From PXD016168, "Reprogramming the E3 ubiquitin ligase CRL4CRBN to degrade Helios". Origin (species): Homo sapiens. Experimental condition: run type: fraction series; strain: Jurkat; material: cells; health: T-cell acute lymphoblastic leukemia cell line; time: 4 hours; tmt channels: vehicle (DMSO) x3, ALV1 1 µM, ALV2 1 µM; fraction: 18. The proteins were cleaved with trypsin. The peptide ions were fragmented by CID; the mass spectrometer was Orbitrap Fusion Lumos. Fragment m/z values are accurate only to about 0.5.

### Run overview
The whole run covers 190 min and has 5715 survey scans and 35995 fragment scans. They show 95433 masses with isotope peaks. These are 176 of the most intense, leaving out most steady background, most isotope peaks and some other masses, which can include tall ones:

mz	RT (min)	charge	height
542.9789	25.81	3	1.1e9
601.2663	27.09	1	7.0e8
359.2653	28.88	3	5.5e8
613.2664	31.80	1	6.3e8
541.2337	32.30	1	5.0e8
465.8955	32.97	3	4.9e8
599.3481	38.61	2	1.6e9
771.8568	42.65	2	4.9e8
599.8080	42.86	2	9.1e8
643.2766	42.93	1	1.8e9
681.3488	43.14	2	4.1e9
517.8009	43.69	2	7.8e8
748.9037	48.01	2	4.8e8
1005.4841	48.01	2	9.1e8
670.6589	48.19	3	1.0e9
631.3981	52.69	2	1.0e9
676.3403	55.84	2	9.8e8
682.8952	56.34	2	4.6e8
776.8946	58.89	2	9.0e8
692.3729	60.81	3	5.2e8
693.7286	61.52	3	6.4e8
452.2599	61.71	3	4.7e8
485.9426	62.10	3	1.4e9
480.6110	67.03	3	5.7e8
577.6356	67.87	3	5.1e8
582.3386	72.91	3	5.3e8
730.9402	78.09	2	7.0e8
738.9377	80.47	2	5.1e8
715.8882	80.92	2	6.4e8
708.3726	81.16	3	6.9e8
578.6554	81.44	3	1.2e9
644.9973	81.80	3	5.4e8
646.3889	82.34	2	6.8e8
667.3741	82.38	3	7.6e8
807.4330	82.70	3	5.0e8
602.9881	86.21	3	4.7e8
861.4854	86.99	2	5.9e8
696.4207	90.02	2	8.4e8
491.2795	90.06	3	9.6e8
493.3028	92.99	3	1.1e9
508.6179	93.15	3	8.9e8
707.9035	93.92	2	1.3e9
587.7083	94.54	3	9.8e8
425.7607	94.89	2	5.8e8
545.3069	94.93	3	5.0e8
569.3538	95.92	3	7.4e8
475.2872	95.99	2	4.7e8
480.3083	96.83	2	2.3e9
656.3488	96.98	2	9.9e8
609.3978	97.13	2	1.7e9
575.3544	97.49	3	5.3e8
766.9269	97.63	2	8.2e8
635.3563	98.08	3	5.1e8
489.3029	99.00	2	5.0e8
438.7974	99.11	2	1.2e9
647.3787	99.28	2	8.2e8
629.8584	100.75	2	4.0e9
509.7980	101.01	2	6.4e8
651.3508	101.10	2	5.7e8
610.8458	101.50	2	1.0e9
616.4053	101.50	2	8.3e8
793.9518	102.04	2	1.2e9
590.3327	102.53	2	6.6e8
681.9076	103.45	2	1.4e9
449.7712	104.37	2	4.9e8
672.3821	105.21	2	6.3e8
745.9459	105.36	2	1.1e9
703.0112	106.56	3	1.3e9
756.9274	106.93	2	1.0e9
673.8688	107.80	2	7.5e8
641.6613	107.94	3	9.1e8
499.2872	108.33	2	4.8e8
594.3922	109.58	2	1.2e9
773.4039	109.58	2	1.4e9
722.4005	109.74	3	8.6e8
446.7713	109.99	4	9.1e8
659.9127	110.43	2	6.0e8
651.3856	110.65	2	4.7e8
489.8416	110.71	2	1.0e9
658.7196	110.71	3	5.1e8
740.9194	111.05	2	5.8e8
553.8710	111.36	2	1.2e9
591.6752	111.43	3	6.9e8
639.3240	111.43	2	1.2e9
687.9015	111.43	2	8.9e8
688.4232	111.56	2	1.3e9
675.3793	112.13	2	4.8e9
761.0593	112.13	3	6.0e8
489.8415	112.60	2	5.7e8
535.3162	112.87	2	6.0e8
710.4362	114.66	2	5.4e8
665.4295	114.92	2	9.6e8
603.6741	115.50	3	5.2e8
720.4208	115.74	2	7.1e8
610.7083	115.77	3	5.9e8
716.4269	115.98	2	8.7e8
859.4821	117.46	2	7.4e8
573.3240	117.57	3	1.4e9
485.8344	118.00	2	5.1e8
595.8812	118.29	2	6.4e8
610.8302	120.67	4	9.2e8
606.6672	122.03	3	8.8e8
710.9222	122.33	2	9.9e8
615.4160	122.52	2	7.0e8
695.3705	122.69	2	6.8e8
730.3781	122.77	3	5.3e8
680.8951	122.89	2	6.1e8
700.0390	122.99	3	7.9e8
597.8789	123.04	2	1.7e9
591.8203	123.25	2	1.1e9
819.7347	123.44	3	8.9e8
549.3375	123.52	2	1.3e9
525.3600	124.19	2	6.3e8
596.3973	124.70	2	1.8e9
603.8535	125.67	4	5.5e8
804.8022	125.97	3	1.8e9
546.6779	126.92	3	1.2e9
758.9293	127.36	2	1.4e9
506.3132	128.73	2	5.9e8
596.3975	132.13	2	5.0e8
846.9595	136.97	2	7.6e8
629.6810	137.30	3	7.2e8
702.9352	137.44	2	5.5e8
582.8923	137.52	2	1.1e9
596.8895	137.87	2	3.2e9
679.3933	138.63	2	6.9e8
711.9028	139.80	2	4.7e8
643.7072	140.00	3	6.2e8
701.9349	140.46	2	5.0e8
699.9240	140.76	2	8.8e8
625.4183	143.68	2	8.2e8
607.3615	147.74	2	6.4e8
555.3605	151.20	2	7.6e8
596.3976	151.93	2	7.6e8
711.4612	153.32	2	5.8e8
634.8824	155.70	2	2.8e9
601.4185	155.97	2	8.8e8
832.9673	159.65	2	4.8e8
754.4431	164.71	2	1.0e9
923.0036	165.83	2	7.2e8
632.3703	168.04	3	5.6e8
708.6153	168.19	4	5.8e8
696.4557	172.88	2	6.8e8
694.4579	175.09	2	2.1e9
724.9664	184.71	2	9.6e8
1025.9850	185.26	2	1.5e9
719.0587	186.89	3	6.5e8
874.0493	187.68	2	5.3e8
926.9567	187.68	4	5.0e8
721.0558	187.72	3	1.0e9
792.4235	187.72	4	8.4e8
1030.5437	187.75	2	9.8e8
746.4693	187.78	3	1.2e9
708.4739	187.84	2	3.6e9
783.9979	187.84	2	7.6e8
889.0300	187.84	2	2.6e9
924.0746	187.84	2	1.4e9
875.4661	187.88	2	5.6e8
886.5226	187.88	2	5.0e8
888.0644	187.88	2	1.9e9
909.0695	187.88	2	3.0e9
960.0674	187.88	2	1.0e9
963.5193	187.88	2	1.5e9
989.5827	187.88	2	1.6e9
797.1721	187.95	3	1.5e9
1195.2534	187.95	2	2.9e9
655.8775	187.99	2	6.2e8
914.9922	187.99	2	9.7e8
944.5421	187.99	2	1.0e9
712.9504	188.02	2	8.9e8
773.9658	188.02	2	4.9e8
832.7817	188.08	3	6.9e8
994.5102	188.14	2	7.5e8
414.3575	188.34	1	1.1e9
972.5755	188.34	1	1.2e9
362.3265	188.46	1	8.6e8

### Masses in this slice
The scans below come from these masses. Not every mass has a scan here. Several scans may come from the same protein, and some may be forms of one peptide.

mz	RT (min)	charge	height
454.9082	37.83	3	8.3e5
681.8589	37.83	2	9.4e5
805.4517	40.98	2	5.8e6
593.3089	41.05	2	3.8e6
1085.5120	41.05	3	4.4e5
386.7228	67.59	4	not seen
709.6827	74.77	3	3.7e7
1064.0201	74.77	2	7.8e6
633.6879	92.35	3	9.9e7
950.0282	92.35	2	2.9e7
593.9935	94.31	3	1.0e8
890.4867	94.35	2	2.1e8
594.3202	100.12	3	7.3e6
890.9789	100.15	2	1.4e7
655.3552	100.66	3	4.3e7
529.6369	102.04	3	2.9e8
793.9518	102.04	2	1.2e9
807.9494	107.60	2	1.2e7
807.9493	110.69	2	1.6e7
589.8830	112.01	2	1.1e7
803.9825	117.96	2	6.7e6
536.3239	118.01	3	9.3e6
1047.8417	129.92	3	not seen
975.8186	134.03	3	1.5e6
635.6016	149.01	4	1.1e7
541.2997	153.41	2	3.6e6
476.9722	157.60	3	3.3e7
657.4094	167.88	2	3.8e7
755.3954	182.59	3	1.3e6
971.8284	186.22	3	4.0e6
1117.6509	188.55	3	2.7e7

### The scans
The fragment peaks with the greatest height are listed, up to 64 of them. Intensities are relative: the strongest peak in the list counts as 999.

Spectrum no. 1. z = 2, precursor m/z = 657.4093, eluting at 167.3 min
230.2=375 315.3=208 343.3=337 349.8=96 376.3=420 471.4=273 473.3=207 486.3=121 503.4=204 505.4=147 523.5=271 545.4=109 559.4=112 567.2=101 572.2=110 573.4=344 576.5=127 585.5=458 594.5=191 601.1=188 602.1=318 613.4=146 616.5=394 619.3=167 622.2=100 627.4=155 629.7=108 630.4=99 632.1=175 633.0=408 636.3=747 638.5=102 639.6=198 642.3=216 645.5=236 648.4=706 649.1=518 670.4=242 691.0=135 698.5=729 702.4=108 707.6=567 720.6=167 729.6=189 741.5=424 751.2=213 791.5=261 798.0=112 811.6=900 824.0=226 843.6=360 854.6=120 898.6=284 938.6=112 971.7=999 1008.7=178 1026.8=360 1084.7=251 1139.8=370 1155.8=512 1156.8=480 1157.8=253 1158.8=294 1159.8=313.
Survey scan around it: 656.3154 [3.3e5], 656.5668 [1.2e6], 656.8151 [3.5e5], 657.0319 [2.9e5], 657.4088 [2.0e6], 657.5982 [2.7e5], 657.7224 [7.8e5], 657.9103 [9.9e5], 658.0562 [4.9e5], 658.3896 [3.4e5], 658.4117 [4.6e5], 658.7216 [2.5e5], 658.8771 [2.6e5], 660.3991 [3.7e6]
Labelled peaks: 503.4 y4 | 616.5 y5 +L | 729.6 y6 +I | 843.6 y7 +N | 971.7 y8 +Q | 343.3 b1 +[+229.1629]-L | 471.4 b2 +Q | 585.5 b3 +N | 698.5 b4 +I | 811.6 b5 +L | 898.6 b6 +S | 1026.8 b7 +Q | 1139.8 b8 +L | 1008.7 b7-H2O | 315.3 a1 | 486.3 y8²⁺ or y4-NH3 | 648.4 prec-H2O²⁺
First choice: [+229.1629]-LQNILSQLR - 99%

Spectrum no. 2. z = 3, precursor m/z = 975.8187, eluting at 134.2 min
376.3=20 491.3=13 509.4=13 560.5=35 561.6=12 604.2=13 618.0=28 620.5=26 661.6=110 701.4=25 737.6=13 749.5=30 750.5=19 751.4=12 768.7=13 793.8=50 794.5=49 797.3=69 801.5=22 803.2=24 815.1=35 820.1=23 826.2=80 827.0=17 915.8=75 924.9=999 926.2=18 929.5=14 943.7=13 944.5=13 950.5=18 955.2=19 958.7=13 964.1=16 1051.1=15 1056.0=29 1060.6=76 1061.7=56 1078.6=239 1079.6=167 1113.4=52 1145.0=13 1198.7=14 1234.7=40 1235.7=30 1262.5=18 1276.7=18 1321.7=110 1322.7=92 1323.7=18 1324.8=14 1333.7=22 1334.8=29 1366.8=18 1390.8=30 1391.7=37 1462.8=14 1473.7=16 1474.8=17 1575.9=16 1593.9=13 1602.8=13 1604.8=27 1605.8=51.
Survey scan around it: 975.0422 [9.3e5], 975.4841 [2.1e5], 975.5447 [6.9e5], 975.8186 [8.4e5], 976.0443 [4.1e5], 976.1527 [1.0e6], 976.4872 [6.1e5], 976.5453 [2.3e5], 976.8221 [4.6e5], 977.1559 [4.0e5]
Labelled peaks: 620.5 y3 +EDK[+229.1629] | 749.5 y4 +E | 1234.7 y9 | 618.0 y9²⁺ | 1321.7 y10 +S | 661.6 y10²⁺ | 797.3 y13²⁺ +GTI | 924.9 y16²⁺ +PSA | 1113.4 y19²⁺ +DYV | 701.4 b7 | 1078.6 b10 +DYV | 1333.7 b13 +PSA | 1390.8 b14 +G | 1604.8 b16 +TI | 803.2 b16²⁺ | 1060.6 b10-H2O | 750.5 y4 iso1 | 1061.7 b10-H2O iso1 | 1079.6 b10 iso1 | 1235.7 y9 iso1 | 1322.7 y10 iso1
First choice: TEATQGLDYVPSAGTISPTSSLEEDK[+229.1629] - 90%

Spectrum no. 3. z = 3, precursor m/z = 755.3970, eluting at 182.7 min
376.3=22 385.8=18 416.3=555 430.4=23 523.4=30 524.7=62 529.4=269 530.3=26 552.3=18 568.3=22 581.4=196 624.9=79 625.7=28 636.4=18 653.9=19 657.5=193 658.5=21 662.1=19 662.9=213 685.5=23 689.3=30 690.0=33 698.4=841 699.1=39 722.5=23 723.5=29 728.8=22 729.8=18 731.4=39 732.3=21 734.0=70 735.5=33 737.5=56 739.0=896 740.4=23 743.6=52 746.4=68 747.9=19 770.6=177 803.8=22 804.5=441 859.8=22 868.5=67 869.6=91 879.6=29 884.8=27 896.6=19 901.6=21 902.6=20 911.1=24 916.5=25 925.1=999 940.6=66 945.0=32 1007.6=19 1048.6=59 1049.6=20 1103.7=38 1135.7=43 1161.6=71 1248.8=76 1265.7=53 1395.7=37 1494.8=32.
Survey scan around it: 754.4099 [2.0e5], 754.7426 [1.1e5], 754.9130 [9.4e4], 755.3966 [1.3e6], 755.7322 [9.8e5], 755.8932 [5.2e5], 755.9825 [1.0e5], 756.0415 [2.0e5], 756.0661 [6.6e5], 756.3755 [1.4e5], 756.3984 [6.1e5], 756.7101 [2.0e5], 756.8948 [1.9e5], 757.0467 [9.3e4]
Labelled peaks: 416.3 y4 | 529.4 y5 +I | 657.5 y6 +Q | 770.6 y7 +I | 869.6 y8 +V | 940.6 y9 +A | 1103.7 y10 +Y | 430.4 b2 +[+229.1629]-SI | 1048.6 b8 | 1161.6 b9 +I | 581.4 b9²⁺ | 662.9 b10²⁺ +Y | 1395.7 b11 +A | 698.4 b11²⁺ | 1494.8 b12 +V | 804.5 b13²⁺ +I | 868.5 b14²⁺ +Q | 925.1 b15²⁺ +I | 731.4 b5-H2O | 739.0 b12-H2O²⁺ | 530.3 y5 iso1 | 658.5 y6 iso1 | 732.3 b5-H2O iso1 | 1049.6 b8 iso1
First choice: [+229.1629]-SIGM[+15.9949]DPSDIYAVIQIPGSR - 99%

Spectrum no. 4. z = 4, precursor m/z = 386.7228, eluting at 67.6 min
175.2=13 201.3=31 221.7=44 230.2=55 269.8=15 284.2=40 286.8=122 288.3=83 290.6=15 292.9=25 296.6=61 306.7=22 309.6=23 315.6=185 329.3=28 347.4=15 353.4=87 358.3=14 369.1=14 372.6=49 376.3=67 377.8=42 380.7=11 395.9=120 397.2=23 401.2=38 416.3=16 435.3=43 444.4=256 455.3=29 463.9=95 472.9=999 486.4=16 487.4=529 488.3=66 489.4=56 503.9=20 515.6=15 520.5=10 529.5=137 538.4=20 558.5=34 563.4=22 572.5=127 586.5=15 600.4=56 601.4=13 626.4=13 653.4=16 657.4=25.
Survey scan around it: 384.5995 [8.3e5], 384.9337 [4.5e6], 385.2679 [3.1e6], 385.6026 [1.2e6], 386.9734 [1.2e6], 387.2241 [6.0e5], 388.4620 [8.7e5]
Labelled peaks: 288.3 y2 +LR | 401.2 y3 +I | 538.4 y4 +H | 395.9 y6²⁺ +HD | 444.4 y7²⁺ +P | 472.9 y8²⁺ +G | 315.6 y8³⁺ | 529.5 y9²⁺ +I | 353.4 y9³⁺ | 487.4 b2 +[+229.1629]-WA | 600.4 b3 +I | 657.4 b4 +G | 377.8 b5²⁺ +P | 503.9 b7²⁺ +HD | 463.9 y8-H2O²⁺ | 572.5 b8²⁺ or a3 | 488.3 b2 iso1 | 601.4 b3 iso1
First choice: [+229.1629]-WAIGPHDHILR - 99%

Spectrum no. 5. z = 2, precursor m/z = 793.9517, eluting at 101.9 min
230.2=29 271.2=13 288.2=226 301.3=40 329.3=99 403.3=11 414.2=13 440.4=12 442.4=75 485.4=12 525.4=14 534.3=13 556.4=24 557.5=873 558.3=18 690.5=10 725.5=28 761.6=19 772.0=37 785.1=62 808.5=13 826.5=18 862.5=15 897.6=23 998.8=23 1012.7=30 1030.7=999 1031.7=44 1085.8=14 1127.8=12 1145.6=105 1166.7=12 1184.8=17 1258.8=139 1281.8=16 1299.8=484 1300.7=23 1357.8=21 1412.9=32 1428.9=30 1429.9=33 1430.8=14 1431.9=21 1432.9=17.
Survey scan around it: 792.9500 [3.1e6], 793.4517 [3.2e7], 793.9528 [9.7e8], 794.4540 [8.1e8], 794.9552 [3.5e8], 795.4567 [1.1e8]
Labelled peaks: 288.2 y2 +LR | 403.3 y3 +D | 1030.7 y10 | 1145.6 y11 +D | 1258.8 y12 +I | 329.3 b1 +[+229.1629]-V | 442.4 b2 +I | 557.5 b3 +D | 725.5 b5 +PA | 897.6 b7 +TA | 998.8 b8 +T | 1184.8 b10 +SV | 1299.8 b11 +D | 1412.9 b12 +L | 1012.7 y10-H2O | 1166.7 b10-H2O | 1281.8 b11-H2O | 301.3 a1 | 785.1 prec-H2O²⁺ | 558.3 b3 iso1 | 1031.7 y10 iso1 | 1300.7 b11 iso1
First choice: [+229.1629]-VIDPATATSVDLR - 99%

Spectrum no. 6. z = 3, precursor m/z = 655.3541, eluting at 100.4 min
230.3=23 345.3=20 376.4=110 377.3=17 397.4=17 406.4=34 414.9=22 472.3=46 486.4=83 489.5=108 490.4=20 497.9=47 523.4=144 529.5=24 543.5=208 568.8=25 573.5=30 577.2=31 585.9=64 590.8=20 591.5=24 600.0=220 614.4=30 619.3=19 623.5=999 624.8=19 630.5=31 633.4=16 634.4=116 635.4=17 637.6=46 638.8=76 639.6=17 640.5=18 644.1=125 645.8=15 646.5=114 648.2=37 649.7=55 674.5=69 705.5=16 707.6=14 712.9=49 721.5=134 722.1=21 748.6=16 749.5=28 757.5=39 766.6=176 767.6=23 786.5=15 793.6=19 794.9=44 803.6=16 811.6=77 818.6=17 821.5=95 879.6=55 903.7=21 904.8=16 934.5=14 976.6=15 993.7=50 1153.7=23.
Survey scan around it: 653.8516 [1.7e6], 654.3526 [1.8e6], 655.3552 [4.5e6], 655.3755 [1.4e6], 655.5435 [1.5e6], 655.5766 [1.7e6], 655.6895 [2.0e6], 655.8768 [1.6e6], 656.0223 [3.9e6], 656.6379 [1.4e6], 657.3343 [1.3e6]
Labelled peaks: 376.4 y1 +K[+229.1629] | 523.4 y2 +F | 766.6 y4 +NE | 879.6 y5 +L | 993.7 y6 +N | 1153.7 y7 +C[+57.0215] | 573.5 b3 +[+229.1629]-VMI | 674.5 b4 +T | 811.6 b5 +H | 406.4 b5²⁺ | 486.4 b6²⁺ +C[+57.0215] | 543.5 b7²⁺ +N | 600.0 b8²⁺ +L | 721.5 b10²⁺ +NE | 794.9 b11²⁺ +F | 634.4 y3-H2O | 749.5 y4-NH3 | 377.3 y1 iso1 | 635.4 y3-H2O iso1 | 767.6 y4 iso1
First choice: [+229.1629]-VMITHC[+57.0215]NLNEFK[+229.1629] - 99%

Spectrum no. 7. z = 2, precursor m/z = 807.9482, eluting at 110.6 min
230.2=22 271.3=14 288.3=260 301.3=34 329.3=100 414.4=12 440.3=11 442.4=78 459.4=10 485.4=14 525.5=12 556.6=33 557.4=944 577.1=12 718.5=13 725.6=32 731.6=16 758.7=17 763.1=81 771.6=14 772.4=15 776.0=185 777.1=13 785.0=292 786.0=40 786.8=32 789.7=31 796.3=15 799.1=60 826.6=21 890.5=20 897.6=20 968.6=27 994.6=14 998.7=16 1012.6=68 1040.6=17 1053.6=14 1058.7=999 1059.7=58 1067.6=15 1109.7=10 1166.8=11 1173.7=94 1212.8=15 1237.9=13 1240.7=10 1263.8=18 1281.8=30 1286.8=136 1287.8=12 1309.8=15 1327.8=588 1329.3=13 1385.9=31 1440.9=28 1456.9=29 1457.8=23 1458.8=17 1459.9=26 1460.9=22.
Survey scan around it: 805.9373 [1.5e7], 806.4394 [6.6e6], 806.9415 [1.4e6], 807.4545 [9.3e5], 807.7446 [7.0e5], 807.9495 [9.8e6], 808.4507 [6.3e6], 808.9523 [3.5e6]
Relative to scan 5, the neutral mass is about 27.99 Da heavier. Recurring here: that scan's b1, b2, b3, b5, b7, b8 and y2. Shifted by that mass: that scan's b10 to 1212.8, b11 to 1327.8, b12 to 1440.9, y10 to 1058.7, y11 to 1173.7.
Labelled peaks: 288.3 y2 +LR | 789.7 y7 | 890.5 y8 +T | 1058.7 y10 +PA | 1173.7 y11 +D | 1286.8 y12 +I | 329.3 b1 +[+229.1629]-V | 442.4 b2 +I | 557.4 b3 +D | 725.6 b5 +PA | 826.6 b6 +T | 897.6 b7 +A | 998.7 b8 +T | 1212.8 b10 +S[+27.9949]V | 1327.8 b11 +D | 1440.9 b12 +L | 301.3 a1 | 799.1 prec-H2O²⁺ | 1059.7 y10 iso1 | 1287.8 y12 iso1
First choice: [+229.1629]-VIDPATATS[+27.9949]VDLR - 80%; else [+229.1629]-VIDPATAT[+27.9949]SVDLR - 5%

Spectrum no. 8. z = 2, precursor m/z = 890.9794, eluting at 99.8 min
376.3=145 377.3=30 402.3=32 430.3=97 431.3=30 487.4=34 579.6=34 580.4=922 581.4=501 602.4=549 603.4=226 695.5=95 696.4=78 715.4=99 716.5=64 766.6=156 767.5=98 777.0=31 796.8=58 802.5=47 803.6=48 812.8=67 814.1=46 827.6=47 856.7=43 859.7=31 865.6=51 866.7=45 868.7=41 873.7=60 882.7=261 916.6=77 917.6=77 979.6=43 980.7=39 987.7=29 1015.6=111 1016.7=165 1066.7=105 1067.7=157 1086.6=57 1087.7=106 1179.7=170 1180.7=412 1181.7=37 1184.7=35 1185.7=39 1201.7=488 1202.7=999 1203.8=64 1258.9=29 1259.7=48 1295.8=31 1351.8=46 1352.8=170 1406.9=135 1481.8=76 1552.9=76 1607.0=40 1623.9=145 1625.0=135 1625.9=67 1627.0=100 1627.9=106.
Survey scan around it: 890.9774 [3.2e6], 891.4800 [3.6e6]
Labelled peaks: 376.3 y1 +K[+229.1629] | 580.4 y3 +GF | 695.5 y4 +N[+0.9840] | 766.6 y5 +A | 865.6 y6 +V | 979.6 y7 +N | 1066.7 y8 +S | 1179.7 y9 +I | 1351.8 y11 +GD | 430.3 b2 +[+229.1629]-AE | 487.4 b3 +G | 602.4 b4 +D | 715.4 b5 +I | 802.5 b6 +S | 916.6 b7 +N | 1015.6 b8 +V | 1086.6 b9 +A | 1201.7 b10 +N[+0.9840] | 1184.7 b10-NH3 | 402.3 a2 | 987.7 a8 | 377.3 y1 iso1 | 431.3 b2 iso1 | 603.4 b4 iso1 | 767.5 y5 iso1
First choice: [+229.1629]-AEGDISNVAN[+0.9840]GFK[+229.1629] - 99%

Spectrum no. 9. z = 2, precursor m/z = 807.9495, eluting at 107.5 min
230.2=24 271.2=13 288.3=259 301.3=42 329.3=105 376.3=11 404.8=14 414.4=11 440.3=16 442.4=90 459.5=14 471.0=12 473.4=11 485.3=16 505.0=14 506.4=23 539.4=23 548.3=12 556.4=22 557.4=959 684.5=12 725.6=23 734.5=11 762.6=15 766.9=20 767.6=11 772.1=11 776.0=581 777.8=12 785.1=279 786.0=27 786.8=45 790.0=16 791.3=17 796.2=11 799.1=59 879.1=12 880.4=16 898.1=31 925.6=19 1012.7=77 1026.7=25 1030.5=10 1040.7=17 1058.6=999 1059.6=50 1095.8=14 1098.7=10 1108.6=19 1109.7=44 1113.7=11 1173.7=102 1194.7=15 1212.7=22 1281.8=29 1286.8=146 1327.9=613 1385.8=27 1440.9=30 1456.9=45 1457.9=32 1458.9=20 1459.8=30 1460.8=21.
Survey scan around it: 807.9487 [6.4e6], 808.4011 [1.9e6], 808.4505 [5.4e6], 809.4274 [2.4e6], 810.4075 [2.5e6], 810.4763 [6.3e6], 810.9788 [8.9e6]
Labelled peaks: 288.3 y2 +LR | 1058.6 y10 | 1173.7 y11 +D | 1286.8 y12 +I | 329.3 b1 +[+229.1629]-V | 442.4 b2 +I | 557.4 b3 +D | 725.6 b5 +PA | 1026.7 b8 +TAT[+27.9949] | 1113.7 b9 +S | 1212.7 b10 +V | 1327.9 b11 +D | 1440.9 b12 +L | 539.4 b3-H2O | 301.3 a1 | 799.1 prec-H2O²⁺ | 1059.6 y10 iso1
First choice: [+229.1629]-VIDPATAT[+27.9949]SVDLR - 40%; else [+229.1629]-VIDPAT[+27.9949]ATSVDLR - 35%; else [+229.1629]-VIDPATATS[+27.9949]VDLR - 10%

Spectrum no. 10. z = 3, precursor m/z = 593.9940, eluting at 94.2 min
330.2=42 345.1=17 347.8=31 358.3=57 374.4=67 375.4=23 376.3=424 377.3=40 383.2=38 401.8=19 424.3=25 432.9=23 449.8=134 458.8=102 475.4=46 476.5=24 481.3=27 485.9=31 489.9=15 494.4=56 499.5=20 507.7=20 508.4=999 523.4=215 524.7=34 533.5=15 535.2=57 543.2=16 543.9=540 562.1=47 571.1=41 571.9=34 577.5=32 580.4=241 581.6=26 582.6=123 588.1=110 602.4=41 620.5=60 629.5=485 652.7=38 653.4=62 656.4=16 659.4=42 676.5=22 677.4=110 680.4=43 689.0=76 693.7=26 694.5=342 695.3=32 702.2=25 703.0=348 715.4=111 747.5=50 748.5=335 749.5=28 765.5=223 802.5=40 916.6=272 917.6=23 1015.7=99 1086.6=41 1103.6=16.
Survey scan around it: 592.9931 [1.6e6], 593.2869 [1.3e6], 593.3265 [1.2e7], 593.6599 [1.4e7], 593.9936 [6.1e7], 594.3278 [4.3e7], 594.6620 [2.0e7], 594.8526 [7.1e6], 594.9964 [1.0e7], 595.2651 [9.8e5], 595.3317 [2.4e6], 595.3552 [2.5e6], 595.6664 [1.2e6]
Compared with scan 8, this peptide measures about 0.98 Da lighter. The peaks in common include scan 8's b4, b5, b6, b7, b8, b9, y1 and y3.
Labelled peaks: 376.3 y1 +K[+229.1629] | 523.4 y2 +F | 580.4 y3 +G | 694.5 y4 +N | 347.8 y4²⁺ | 765.5 y5 +A | 432.9 y6²⁺ +V | 602.4 b4 | 715.4 b5 +I | 802.5 b6 +S | 916.6 b7 +N | 458.8 b7²⁺ | 1015.7 b8 +V | 508.4 b8²⁺ | 1086.6 b9 +A | 543.9 b9²⁺ | 629.5 b11²⁺ +NG | 703.0 b12²⁺ +F | 677.4 y4-NH3 | 747.5 y5-H2O | 748.5 y5-NH3 | 449.8 b7-H2O²⁺ | 588.1 prec-H2O³⁺ | 377.3 y1 iso1 | 581.6 y3 iso1 | 695.3 y4 iso1 | 749.5 y5-NH3 iso1 | 917.6 b7 iso1
First choice: [+229.1629]-AEGDISNVANGFK[+229.1629] - 99%

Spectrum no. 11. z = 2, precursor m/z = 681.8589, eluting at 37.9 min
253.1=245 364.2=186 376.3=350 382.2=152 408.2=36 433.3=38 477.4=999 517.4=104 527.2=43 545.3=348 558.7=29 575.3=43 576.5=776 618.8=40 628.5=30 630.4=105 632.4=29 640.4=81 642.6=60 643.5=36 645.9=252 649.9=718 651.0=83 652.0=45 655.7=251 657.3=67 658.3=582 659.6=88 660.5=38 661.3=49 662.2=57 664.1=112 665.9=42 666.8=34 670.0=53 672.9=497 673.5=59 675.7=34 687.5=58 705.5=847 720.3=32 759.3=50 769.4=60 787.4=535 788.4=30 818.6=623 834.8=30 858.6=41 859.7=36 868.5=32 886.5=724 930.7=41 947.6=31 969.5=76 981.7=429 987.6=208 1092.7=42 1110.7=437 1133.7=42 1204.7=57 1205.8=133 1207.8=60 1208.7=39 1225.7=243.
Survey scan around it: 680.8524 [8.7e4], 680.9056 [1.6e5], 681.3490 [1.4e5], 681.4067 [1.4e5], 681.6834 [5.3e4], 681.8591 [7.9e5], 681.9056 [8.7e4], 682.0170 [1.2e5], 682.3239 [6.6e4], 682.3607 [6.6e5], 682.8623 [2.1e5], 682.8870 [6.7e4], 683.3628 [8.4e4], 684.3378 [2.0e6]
Labelled peaks: 376.3 y1 +K[+229.1629] | 477.4 y2 +T | 576.5 y3 +V | 705.5 y4 +E | 818.6 y5 +L | 981.7 y6 +Y | 1110.7 y7 +E | 1225.7 y8 +D | 253.1 b2 +HD | 382.2 b3 +E | 545.3 b4 +Y | 658.3 b5 +L | 787.4 b6 +E | 886.5 b7 +V | 987.6 b8 +T | 687.5 y4-H2O | 1092.7 y7-H2O | 364.2 b3-H2O | 527.2 b4-H2O | 640.4 b5-H2O | 769.4 b6-H2O | 868.5 b7-H2O | 969.5 b8-H2O | 517.4 a4 | 630.4 a5 | 672.9 prec-H2O²⁺ | 788.4 b6 iso1
First choice: HDEYLEVTK[+229.1629] - 99%

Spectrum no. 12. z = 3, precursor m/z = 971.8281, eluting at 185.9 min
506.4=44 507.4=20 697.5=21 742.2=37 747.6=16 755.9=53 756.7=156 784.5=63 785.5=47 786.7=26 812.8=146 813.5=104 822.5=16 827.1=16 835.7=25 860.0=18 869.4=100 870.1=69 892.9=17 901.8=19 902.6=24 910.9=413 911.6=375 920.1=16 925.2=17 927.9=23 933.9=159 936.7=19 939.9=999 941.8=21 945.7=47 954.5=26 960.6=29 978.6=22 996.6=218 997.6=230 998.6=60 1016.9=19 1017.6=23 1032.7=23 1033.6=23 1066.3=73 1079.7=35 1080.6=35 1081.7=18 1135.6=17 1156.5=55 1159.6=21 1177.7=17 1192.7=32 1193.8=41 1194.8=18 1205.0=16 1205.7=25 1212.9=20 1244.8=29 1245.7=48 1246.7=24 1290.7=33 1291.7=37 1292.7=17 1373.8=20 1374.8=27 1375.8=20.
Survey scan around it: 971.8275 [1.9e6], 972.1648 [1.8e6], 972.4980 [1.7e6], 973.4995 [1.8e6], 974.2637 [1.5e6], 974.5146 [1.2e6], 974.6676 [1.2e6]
Labelled peaks: 697.5 y4 | 784.5 y5 +S | 996.6 y7 +PD | 1290.7 y9 +LT[+79.9663] | 506.4 b2 +[+229.1629]-YL | 945.7 b7 | 1032.7 b8 +S | 1244.8 b10 +PD | 755.9 b12²⁺ +EH | 812.8 b13²⁺ +I | 869.4 b14²⁺ +L | 978.6 y7-H2O | 1079.7 y8-H3PO4 | 1159.6 y8-H2O | 1192.7 y9-H3PO4 | 910.9 b15-H3PO4²⁺ | 507.4 b2 iso1
First choice: [+229.1629]-YLPGAITSPDEHILT[+79.9663]PDSSFSK[+229.1629] - 98%

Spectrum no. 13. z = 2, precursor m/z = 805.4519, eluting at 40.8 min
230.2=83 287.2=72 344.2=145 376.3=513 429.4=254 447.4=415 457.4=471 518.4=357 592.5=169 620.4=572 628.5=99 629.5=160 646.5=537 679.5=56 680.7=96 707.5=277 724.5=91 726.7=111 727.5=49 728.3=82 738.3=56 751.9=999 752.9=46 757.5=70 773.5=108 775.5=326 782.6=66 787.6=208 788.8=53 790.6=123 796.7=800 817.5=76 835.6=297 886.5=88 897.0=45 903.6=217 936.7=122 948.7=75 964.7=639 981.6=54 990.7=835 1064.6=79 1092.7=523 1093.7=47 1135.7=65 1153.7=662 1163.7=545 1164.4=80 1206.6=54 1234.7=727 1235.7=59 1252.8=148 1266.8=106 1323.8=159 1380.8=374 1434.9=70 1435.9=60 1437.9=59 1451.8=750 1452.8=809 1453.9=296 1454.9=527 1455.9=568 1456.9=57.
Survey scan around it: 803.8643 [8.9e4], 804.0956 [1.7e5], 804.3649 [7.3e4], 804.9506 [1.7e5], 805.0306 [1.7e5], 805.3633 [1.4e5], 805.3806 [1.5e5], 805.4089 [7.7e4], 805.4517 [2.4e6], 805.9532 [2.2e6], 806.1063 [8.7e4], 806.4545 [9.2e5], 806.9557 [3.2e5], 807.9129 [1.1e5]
Labelled peaks: 376.3 y1 +K[+229.1629] | 447.4 y2 +A | 518.4 y3 +A | 646.5 y4 +Q | 775.5 y5 +E | 903.6 y6 +Q | 990.7 y7 +S | 1153.7 y8 +Y | 1266.8 y9 +L | 1323.8 y10 +G | 287.2 b1 +[+229.1629]-G | 344.2 b2 +G | 457.4 b3 +L | 620.4 b4 +Y | 707.5 b5 +S | 835.6 b6 +Q | 964.7 b7 +E | 1092.7 b8 +Q | 1163.7 b9 +A | 1234.7 b10 +A | 628.5 y4-H2O | 629.5 y4-NH3 | 757.5 y5-H2O | 886.5 y6-NH3 | 817.5 b6-H2O | 592.5 a4 | 679.5 a5 | 1064.6 a8 | 1206.6 a10 | 429.4 a3 or y2-H2O | 796.7 prec-H2O²⁺ | 1093.7 b8 iso1 | 1235.7 b10 iso1
First choice: [+229.1629]-GGLYSQEQAAK[+229.1629] - 99%

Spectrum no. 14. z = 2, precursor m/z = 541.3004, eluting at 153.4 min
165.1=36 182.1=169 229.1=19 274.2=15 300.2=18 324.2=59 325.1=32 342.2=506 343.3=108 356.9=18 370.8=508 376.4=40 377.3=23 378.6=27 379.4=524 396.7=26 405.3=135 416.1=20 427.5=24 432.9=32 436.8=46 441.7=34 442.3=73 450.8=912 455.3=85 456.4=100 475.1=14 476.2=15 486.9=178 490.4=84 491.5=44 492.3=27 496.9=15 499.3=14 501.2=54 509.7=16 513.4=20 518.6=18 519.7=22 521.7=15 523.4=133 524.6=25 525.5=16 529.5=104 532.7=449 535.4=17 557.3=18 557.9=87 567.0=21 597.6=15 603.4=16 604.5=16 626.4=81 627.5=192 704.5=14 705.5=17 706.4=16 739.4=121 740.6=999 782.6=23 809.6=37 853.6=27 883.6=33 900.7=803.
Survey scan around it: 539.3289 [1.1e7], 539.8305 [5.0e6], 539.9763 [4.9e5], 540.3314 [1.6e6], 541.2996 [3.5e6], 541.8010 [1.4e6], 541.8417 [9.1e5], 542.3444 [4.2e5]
Labelled peaks: 182.1 y1 +Y | 342.2 y2 +C[+57.0215] | 455.3 y3 +L | 626.4 y5 +GN | 739.4 y6 +I | 343.3 b1 +[+229.1629]-L | 456.4 b2 +I | 627.5 b4 +GN | 740.6 b5 +L | 900.7 b6 +C[+57.0215] | 165.1 y1-NH3 | 324.2 y2-H2O | 883.6 b6-NH3 | 532.7 prec-H2O²⁺
First choice: [+229.1629]-LIGNLC[+57.0215]Y - 90%; else [+229.1629]-LLGNIC[+57.0215]Y - 5%

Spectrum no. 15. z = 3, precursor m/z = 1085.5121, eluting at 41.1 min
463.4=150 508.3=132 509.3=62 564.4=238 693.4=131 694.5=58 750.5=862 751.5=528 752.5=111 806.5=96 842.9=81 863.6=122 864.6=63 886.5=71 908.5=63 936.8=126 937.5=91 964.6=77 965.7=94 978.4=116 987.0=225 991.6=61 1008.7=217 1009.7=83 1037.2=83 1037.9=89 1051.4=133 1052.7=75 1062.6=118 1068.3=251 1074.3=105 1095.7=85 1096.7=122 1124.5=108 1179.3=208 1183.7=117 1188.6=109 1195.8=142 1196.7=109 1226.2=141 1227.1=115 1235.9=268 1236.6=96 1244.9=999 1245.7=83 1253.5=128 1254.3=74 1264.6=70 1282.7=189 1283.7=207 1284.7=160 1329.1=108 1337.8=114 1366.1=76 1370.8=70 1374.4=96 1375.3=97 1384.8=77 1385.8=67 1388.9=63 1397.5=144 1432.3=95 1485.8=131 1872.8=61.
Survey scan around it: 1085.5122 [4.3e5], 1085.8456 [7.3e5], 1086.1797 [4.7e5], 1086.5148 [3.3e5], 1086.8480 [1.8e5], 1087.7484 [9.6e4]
Labelled peaks: 463.4 y2 +SK[+229.1629] | 564.4 y3 +T | 693.4 y4 +E | 750.5 y5 +G | 863.6 y6 +I | 964.6 y7 +T | 1195.8 y10 +GSS | 1037.2 y19²⁺ | 1124.5 y21²⁺ +SS | 1374.4 y26²⁺ | 508.3 b2 +[+229.1629]-DY | 806.5 b5 +PSN | 1008.7 b7 +TT | 1095.7 b8 +S | 1283.7 b10 +ST | 1370.8 b11 +S | 936.8 b16²⁺ | 1253.5 b23²⁺ | 991.6 b7-NH3 | 694.5 y4 iso1 | 751.5 y5 iso1 | 864.6 y6 iso1 | 1009.7 b7 iso1 | 1284.7 b10 iso1
First choice: [+229.1629]-DYPSNTTSSTSNSGNETSGSSTIGETSK[+229.1629] - 99%

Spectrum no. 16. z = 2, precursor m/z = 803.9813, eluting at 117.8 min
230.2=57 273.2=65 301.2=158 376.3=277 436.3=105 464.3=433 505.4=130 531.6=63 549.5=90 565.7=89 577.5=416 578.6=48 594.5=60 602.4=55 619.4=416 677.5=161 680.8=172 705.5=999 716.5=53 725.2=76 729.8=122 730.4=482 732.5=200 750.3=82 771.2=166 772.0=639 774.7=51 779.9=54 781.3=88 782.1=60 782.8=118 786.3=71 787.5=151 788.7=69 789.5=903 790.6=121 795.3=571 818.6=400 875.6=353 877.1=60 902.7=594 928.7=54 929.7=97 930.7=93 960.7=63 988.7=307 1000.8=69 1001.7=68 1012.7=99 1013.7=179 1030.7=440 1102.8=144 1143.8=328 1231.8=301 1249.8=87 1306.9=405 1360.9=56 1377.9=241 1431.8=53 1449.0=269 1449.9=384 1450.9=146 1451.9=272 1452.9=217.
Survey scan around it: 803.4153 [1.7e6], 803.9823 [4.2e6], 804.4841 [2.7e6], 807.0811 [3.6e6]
Labelled peaks: 376.3 y1 +K[+229.1629] | 505.4 y2 +E | 619.4 y3 +N | 732.5 y4 +I | 789.5 y5 +G | 902.7 y6 +L | 1030.7 y7 +Q | 1143.8 y8 +L | 1306.9 y9 +Y | 301.2 b1 +[+229.1629]-A | 464.3 b2 +Y | 577.5 b3 +L | 705.5 b4 +Q | 818.6 b5 +L | 875.6 b6 +G | 988.7 b7 +I | 1102.8 b8 +N | 1231.8 b9 +E | 602.4 y3-NH3 | 1012.7 y7-H2O | 1013.7 y7-NH3 | 273.2 a1 | 436.3 a2 | 549.5 a3 | 677.5 a4 | 960.7 a7 | 795.3 prec-H2O²⁺ | 578.6 b3 iso1 | 790.6 y5 iso1
First choice: [+229.1629]-AYLQLGINEK[+229.1629] - 99%

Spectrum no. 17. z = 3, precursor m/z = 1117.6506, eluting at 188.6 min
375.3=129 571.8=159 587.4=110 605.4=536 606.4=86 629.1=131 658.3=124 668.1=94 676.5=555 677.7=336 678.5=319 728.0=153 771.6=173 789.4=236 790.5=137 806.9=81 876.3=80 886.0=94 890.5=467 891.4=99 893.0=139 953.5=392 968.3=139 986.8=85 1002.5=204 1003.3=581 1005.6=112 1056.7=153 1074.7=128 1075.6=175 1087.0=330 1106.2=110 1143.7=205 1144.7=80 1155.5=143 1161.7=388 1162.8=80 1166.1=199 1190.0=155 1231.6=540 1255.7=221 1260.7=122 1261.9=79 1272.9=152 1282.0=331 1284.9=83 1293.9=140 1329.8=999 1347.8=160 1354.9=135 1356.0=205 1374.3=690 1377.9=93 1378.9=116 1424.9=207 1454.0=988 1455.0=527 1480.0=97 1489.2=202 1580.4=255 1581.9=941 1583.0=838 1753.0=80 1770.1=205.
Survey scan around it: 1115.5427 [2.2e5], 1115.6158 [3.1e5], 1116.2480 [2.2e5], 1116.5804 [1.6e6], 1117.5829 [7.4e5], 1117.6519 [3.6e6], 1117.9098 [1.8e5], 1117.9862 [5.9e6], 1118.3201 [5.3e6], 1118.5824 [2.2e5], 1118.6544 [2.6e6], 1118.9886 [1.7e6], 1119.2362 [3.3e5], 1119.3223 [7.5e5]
Labelled peaks: 375.3 y3 +TVR | 605.4 y5 +TE | 676.5 y6 +A | 789.4 y7 +L | 890.5 y8 +T | 1074.7 y10 +AL | 1161.7 y11 +S | 1260.7 y12 +V | 1347.8 y13 +S | 1770.1 y17 | 886.0 y17²⁺ | 658.3 b5 | 571.8 b9²⁺ | 1255.7 b10 +L | 1354.9 b11 +V | 1454.0 b12 +V | 1581.9 b13 +Q | 953.5 b16²⁺ +PLL | 1002.5 b17²⁺ +V | 1231.6 b22²⁺ | 1282.0 b23²⁺ +T | 1374.3 b25²⁺ +LA | 1489.2 b27²⁺ +TE | 587.4 y5-H2O | 1056.7 y10-H2O | 1143.7 y11-H2O | 1753.0 y17-NH3 | 1272.9 b23-H2O²⁺ | 1480.0 b27-H2O²⁺ | 771.6 b6 or y15-H2O²⁺ | 1329.8 y13-H2O or b24-H2O²⁺ | 606.4 y5 iso1 | 790.5 y7 iso1 | 891.4 y8 iso1 | 1162.8 y11 iso1 | 1261.9 y12 iso1 | 1455.0 b12 iso1 | 1583.0 b13 iso1
First choice: [+229.1629]-GGISNILEELVVQPLLVSVSALTLATETVR - 99%

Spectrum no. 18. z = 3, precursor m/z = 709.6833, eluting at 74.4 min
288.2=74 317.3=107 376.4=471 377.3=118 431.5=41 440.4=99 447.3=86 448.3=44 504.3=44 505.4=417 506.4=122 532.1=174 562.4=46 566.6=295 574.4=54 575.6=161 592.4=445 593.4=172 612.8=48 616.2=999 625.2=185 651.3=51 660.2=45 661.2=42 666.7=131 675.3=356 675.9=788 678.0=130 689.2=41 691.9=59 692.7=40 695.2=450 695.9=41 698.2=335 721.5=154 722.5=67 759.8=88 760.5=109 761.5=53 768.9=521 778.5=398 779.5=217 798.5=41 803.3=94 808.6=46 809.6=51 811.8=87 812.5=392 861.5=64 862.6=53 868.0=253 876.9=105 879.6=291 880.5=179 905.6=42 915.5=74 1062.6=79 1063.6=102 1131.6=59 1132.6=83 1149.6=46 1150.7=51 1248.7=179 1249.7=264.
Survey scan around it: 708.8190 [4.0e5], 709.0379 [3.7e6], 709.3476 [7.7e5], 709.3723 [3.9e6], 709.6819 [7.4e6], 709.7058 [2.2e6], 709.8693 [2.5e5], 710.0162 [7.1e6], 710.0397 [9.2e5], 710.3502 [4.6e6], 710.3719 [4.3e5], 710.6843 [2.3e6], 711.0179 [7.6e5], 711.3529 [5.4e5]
Labelled peaks: 376.4 y1 +K[+229.1629] | 505.4 y2 +E | 592.4 y3 +S | 721.5 y4 +E | 778.5 y5 +G | 879.6 y6 +T | 440.4 y6²⁺ | 317.3 b1 +[+229.1629]-S | 915.5 b6 | 1062.6 b7 +F | 532.1 b7²⁺ | 1149.6 b8 +S | 575.6 b8²⁺ | 1248.7 b9 +V | 625.2 b9²⁺ | 675.3 b10²⁺ +T | 811.8 b13²⁺ +GES | 574.4 y3-H2O | 760.5 y5-H2O | 861.5 y6-H2O | 1131.6 b8-H2O | 566.6 b8-H2O²⁺ | 616.2 b9-H2O²⁺ | 695.2 b11-H2O²⁺ | 377.3 y1 iso1 | 506.4 y2 iso1 | 593.4 y3 iso1 | 722.5 y4 iso1 | 779.5 y5 iso1 | 880.5 y6 iso1
First choice: [+229.1629]-SPPC[+57.0215]EDFSVTGESEK[+229.1629] - 99%

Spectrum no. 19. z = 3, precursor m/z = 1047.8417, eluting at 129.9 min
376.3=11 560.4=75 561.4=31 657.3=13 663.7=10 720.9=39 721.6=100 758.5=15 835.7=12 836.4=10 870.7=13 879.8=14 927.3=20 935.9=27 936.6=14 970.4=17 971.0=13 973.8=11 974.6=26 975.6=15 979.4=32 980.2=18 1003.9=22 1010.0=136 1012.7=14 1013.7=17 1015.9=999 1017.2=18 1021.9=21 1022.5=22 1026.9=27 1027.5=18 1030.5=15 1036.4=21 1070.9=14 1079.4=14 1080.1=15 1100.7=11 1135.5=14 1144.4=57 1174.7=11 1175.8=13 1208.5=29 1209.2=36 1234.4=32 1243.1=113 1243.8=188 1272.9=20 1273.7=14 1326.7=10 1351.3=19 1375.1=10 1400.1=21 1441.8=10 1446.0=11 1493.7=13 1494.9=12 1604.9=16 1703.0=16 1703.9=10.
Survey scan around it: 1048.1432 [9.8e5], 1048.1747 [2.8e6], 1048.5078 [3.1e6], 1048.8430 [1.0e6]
Labelled peaks: 560.4 y3 +PSK[+229.1629] | 1021.9 y16²⁺ | 720.9 b10²⁺ | 935.9 b14²⁺ | 979.4 b15²⁺ +S | 1208.5 b19²⁺ | 974.6 y7-H3PO4 | 561.4 y3 iso1 | 975.6 y7-H3PO4 iso1
First choice: [+229.1629]-DRWPEVSPEDTQSLSLSEES[+79.9663]PSK[+229.1629] - 75%; else [+229.1629]-DRWPEVSPEDTQSLSLS[+79.9663]EESPSK[+229.1629] - 5%

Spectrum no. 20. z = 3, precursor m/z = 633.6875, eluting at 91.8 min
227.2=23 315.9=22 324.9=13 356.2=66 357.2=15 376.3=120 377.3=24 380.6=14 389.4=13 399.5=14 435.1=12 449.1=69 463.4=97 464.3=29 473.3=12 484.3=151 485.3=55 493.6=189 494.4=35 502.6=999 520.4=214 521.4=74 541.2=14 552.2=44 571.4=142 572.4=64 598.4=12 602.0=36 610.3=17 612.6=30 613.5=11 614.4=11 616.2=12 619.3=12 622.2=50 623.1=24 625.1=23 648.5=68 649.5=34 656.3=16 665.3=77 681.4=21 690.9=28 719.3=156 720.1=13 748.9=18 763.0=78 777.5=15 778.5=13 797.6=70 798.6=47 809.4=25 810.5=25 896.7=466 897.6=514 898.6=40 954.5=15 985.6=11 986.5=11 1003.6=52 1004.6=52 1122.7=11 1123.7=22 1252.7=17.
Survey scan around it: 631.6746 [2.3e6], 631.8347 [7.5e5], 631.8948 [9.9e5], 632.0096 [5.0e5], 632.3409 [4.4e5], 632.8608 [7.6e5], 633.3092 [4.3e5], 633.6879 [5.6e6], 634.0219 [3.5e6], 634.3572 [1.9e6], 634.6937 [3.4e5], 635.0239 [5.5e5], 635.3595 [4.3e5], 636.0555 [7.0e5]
Labelled peaks: 376.3 y1 +K[+229.1629] | 463.4 y2 +S | 520.4 y3 +G | 648.5 y4 +Q | 1003.6 y7 +PEE | 502.6 y7²⁺ | 571.4 b3 +[+229.1629]-ELV | 797.6 b5 +PE | 896.7 b6 +V | 449.1 b6²⁺ | 1122.7 b8 +PE | 719.3 b11²⁺ +EQG | 493.6 y7-H2O²⁺ | 681.4 b10-H2O²⁺ | 377.3 y1 iso1 | 464.3 y2 iso1 | 521.4 y3 iso1 | 572.4 b3 iso1 | 649.5 y4 iso1 | 798.6 b5 iso1
First choice: [+229.1629]-ELVPEVPEEQGSK[+229.1629] - 99%

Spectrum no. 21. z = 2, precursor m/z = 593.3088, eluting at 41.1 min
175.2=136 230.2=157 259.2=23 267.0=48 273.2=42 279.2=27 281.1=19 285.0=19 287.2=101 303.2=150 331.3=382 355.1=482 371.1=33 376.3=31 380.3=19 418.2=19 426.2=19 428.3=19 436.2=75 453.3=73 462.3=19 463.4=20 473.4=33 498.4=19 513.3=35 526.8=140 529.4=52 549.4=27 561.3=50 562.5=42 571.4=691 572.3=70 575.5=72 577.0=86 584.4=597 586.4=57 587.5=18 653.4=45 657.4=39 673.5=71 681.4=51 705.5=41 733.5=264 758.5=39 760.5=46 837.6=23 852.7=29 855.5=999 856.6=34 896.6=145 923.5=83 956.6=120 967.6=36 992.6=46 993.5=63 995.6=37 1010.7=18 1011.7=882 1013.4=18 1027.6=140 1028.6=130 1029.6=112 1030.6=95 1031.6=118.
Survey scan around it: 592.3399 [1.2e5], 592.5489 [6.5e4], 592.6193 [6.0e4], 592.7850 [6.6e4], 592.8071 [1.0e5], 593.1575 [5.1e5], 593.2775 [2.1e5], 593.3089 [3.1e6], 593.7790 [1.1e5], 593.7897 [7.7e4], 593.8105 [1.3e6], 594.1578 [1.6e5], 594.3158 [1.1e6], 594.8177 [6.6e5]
Labelled peaks: 175.2 y1 +R | 453.3 y3 +YD | 657.4 y5 +GF | 758.5 y6 +T | 855.5 y7 +P | 331.3 b1 +[+229.1629]-T | 428.3 b2 +P | 529.4 b3 +T | 586.4 b4 +G | 733.5 b5 +F | 896.6 b6 +Y | 1011.7 b7 +D | 273.2 y2-NH3 | 436.2 y3-NH3 | 837.6 y7-H2O | 993.5 b7-H2O | 303.2 a1 | 705.5 a5 | 584.4 prec-H2O²⁺ | 587.5 b4 iso1 | 856.6 y7 iso1
First choice: [+229.1629]-TPTGFYDR - 99%

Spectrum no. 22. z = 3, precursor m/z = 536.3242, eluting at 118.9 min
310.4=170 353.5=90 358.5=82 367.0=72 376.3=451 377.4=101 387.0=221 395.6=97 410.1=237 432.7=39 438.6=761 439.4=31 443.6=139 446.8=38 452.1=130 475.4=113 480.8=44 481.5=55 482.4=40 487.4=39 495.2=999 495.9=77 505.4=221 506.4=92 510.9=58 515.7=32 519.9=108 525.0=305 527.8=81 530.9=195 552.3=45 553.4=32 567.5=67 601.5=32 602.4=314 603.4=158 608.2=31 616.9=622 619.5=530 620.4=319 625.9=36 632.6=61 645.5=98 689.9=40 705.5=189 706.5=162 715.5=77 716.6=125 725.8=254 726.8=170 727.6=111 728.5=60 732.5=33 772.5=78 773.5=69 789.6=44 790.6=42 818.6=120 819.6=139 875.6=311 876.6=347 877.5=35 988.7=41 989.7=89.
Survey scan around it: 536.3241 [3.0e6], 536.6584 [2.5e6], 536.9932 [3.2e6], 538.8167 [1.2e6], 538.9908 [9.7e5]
Same neutral mass as scan 16, at another charge. The peaks in common include that scan's b5, b6, b7, y1, y2, y3, y4 and y5.
Labelled peaks: 376.3 y1 +K[+229.1629] | 505.4 y2 +E | 619.5 y3 +N | 310.4 y3²⁺ | 732.5 y4 +I | 789.6 y5 +G | 395.6 y5²⁺ | 452.1 y6²⁺ +L | 705.5 b4 | 818.6 b5 +L | 410.1 b5²⁺ | 875.6 b6 +G | 438.6 b6²⁺ | 988.7 b7 +I | 495.2 b7²⁺ | 487.4 y2-H2O | 601.5 y3-H2O | 602.4 y3-NH3 | 715.5 y4-NH3 | 772.5 y5-NH3 | 377.4 y1 iso1 | 506.4 y2 iso1 | 603.4 y3-NH3 iso1
First choice: [+229.1629]-AYLQLGINEK[+229.1629] - 99%

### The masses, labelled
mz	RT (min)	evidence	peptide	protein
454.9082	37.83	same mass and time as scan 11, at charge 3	HDEYLEVTK[+229.1629]	MAP1A
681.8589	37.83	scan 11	HDEYLEVTK[+229.1629]	MAP1A
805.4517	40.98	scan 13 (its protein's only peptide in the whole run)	[+229.1629]-GGLYSQEQAAK[+229.1629]	GNL3L (rests on one peptide)
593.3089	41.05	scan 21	[+229.1629]-TPTGFYDR	PHKB
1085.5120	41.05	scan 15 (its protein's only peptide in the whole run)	[+229.1629]-DYPSNTTSSTSNSGNETSGSSTIGETSK[+229.1629]	RBM23 (rests on one peptide)
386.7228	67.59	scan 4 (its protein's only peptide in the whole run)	[+229.1629]-WAIGPHDHILR	HHIP (rests on one peptide)
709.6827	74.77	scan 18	[+229.1629]-SPPC[+57.0215]EDFSVTGESEK[+229.1629]	MAP1A
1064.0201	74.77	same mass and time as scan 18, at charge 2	[+229.1629]-SPPC[+57.0215]EDFSVTGESEK[+229.1629]	MAP1A
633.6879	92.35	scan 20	[+229.1629]-ELVPEVPEEQGSK[+229.1629]	MAP1A
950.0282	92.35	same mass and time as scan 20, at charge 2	[+229.1629]-ELVPEVPEEQGSK[+229.1629]	MAP1A
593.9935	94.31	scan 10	[+229.1629]-AEGDISNVANGFK[+229.1629]	ATXN10
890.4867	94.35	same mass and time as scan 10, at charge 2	[+229.1629]-AEGDISNVANGFK[+229.1629]	ATXN10
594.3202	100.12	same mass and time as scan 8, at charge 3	[+229.1629]-AEGDISNVAN[+0.9840]GFK[+229.1629]	ATXN10
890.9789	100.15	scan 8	[+229.1629]-AEGDISNVAN[+0.9840]GFK[+229.1629]	ATXN10
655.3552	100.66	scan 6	[+229.1629]-VMITHC[+57.0215]NLNEFK[+229.1629]	GALNT7
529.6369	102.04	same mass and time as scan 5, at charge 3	[+229.1629]-VIDPATATSVDLR	CCT4
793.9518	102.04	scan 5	[+229.1629]-VIDPATATSVDLR	CCT4
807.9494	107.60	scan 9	[+229.1629]-VIDPATAT[+27.9949]SVDLR (site uncertain)	CCT4
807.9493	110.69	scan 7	[+229.1629]-VIDPATATS[+27.9949]VDLR (site uncertain)	CCT4
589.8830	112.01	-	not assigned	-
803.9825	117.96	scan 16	[+229.1629]-AYLQLGINEK[+229.1629]	PHKB
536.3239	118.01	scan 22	[+229.1629]-AYLQLGINEK[+229.1629]	PHKB
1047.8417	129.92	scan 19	[+229.1629]-DRWPEVSPEDTQSLSLSEES[+79.9663]PSK[+229.1629] (uncertain)	MAP1A, if the peptide is right
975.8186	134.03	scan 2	TEATQGLDYVPSAGTISPTSSLEEDK[+229.1629]	MAP1A
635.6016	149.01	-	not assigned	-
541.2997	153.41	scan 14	[+229.1629]-LIGNLC[+57.0215]Y	ATXN10 (or a close relative)
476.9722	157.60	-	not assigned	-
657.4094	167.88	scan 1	[+229.1629]-LQNILSQLR	CHD1L
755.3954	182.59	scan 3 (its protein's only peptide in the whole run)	[+229.1629]-SIGM[+15.9949]DPSDIYAVIQIPGSR	ZCCHC3 (rests on one peptide)
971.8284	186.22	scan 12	[+229.1629]-YLPGAITSPDEHILT[+79.9663]PDSSFSK[+229.1629]	MAP1A
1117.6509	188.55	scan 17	[+229.1629]-GGISNILEELVVQPLLVSVSALTLATETVR	CCT4

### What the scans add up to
- Scans 2, 11, 12, 18 and 20: 5 peptides of Microtubule-associated protein 1A (MAP1A, P78559). These scans cover residues 594-606, 880-905, 909-923, 1304-1325 and 2214-2222 of its 2803 residues. Scan 19 may belong here too.
- Scans 5, 7, 9 and 17: 2 peptides of T-complex protein 1 subunit delta (CCT4, P50991). These scans cover residues 194-206 and 498-527 of its 539 residues.
- Scans 8, 10 and 14: 2 peptides of Ataxin-10 (ATXN10, Q9UBB4). These scans cover residues 359-371 and 377-383 of its 475 residues. 1 of the peptides could also come from a close relative.
- Scans 16, 21 and 22: 2 peptides of Phosphorylase b kinase regulatory subunit beta (PHKB, Q93100). These scans cover residues 537-546 and 937-944 of its 1093 residues.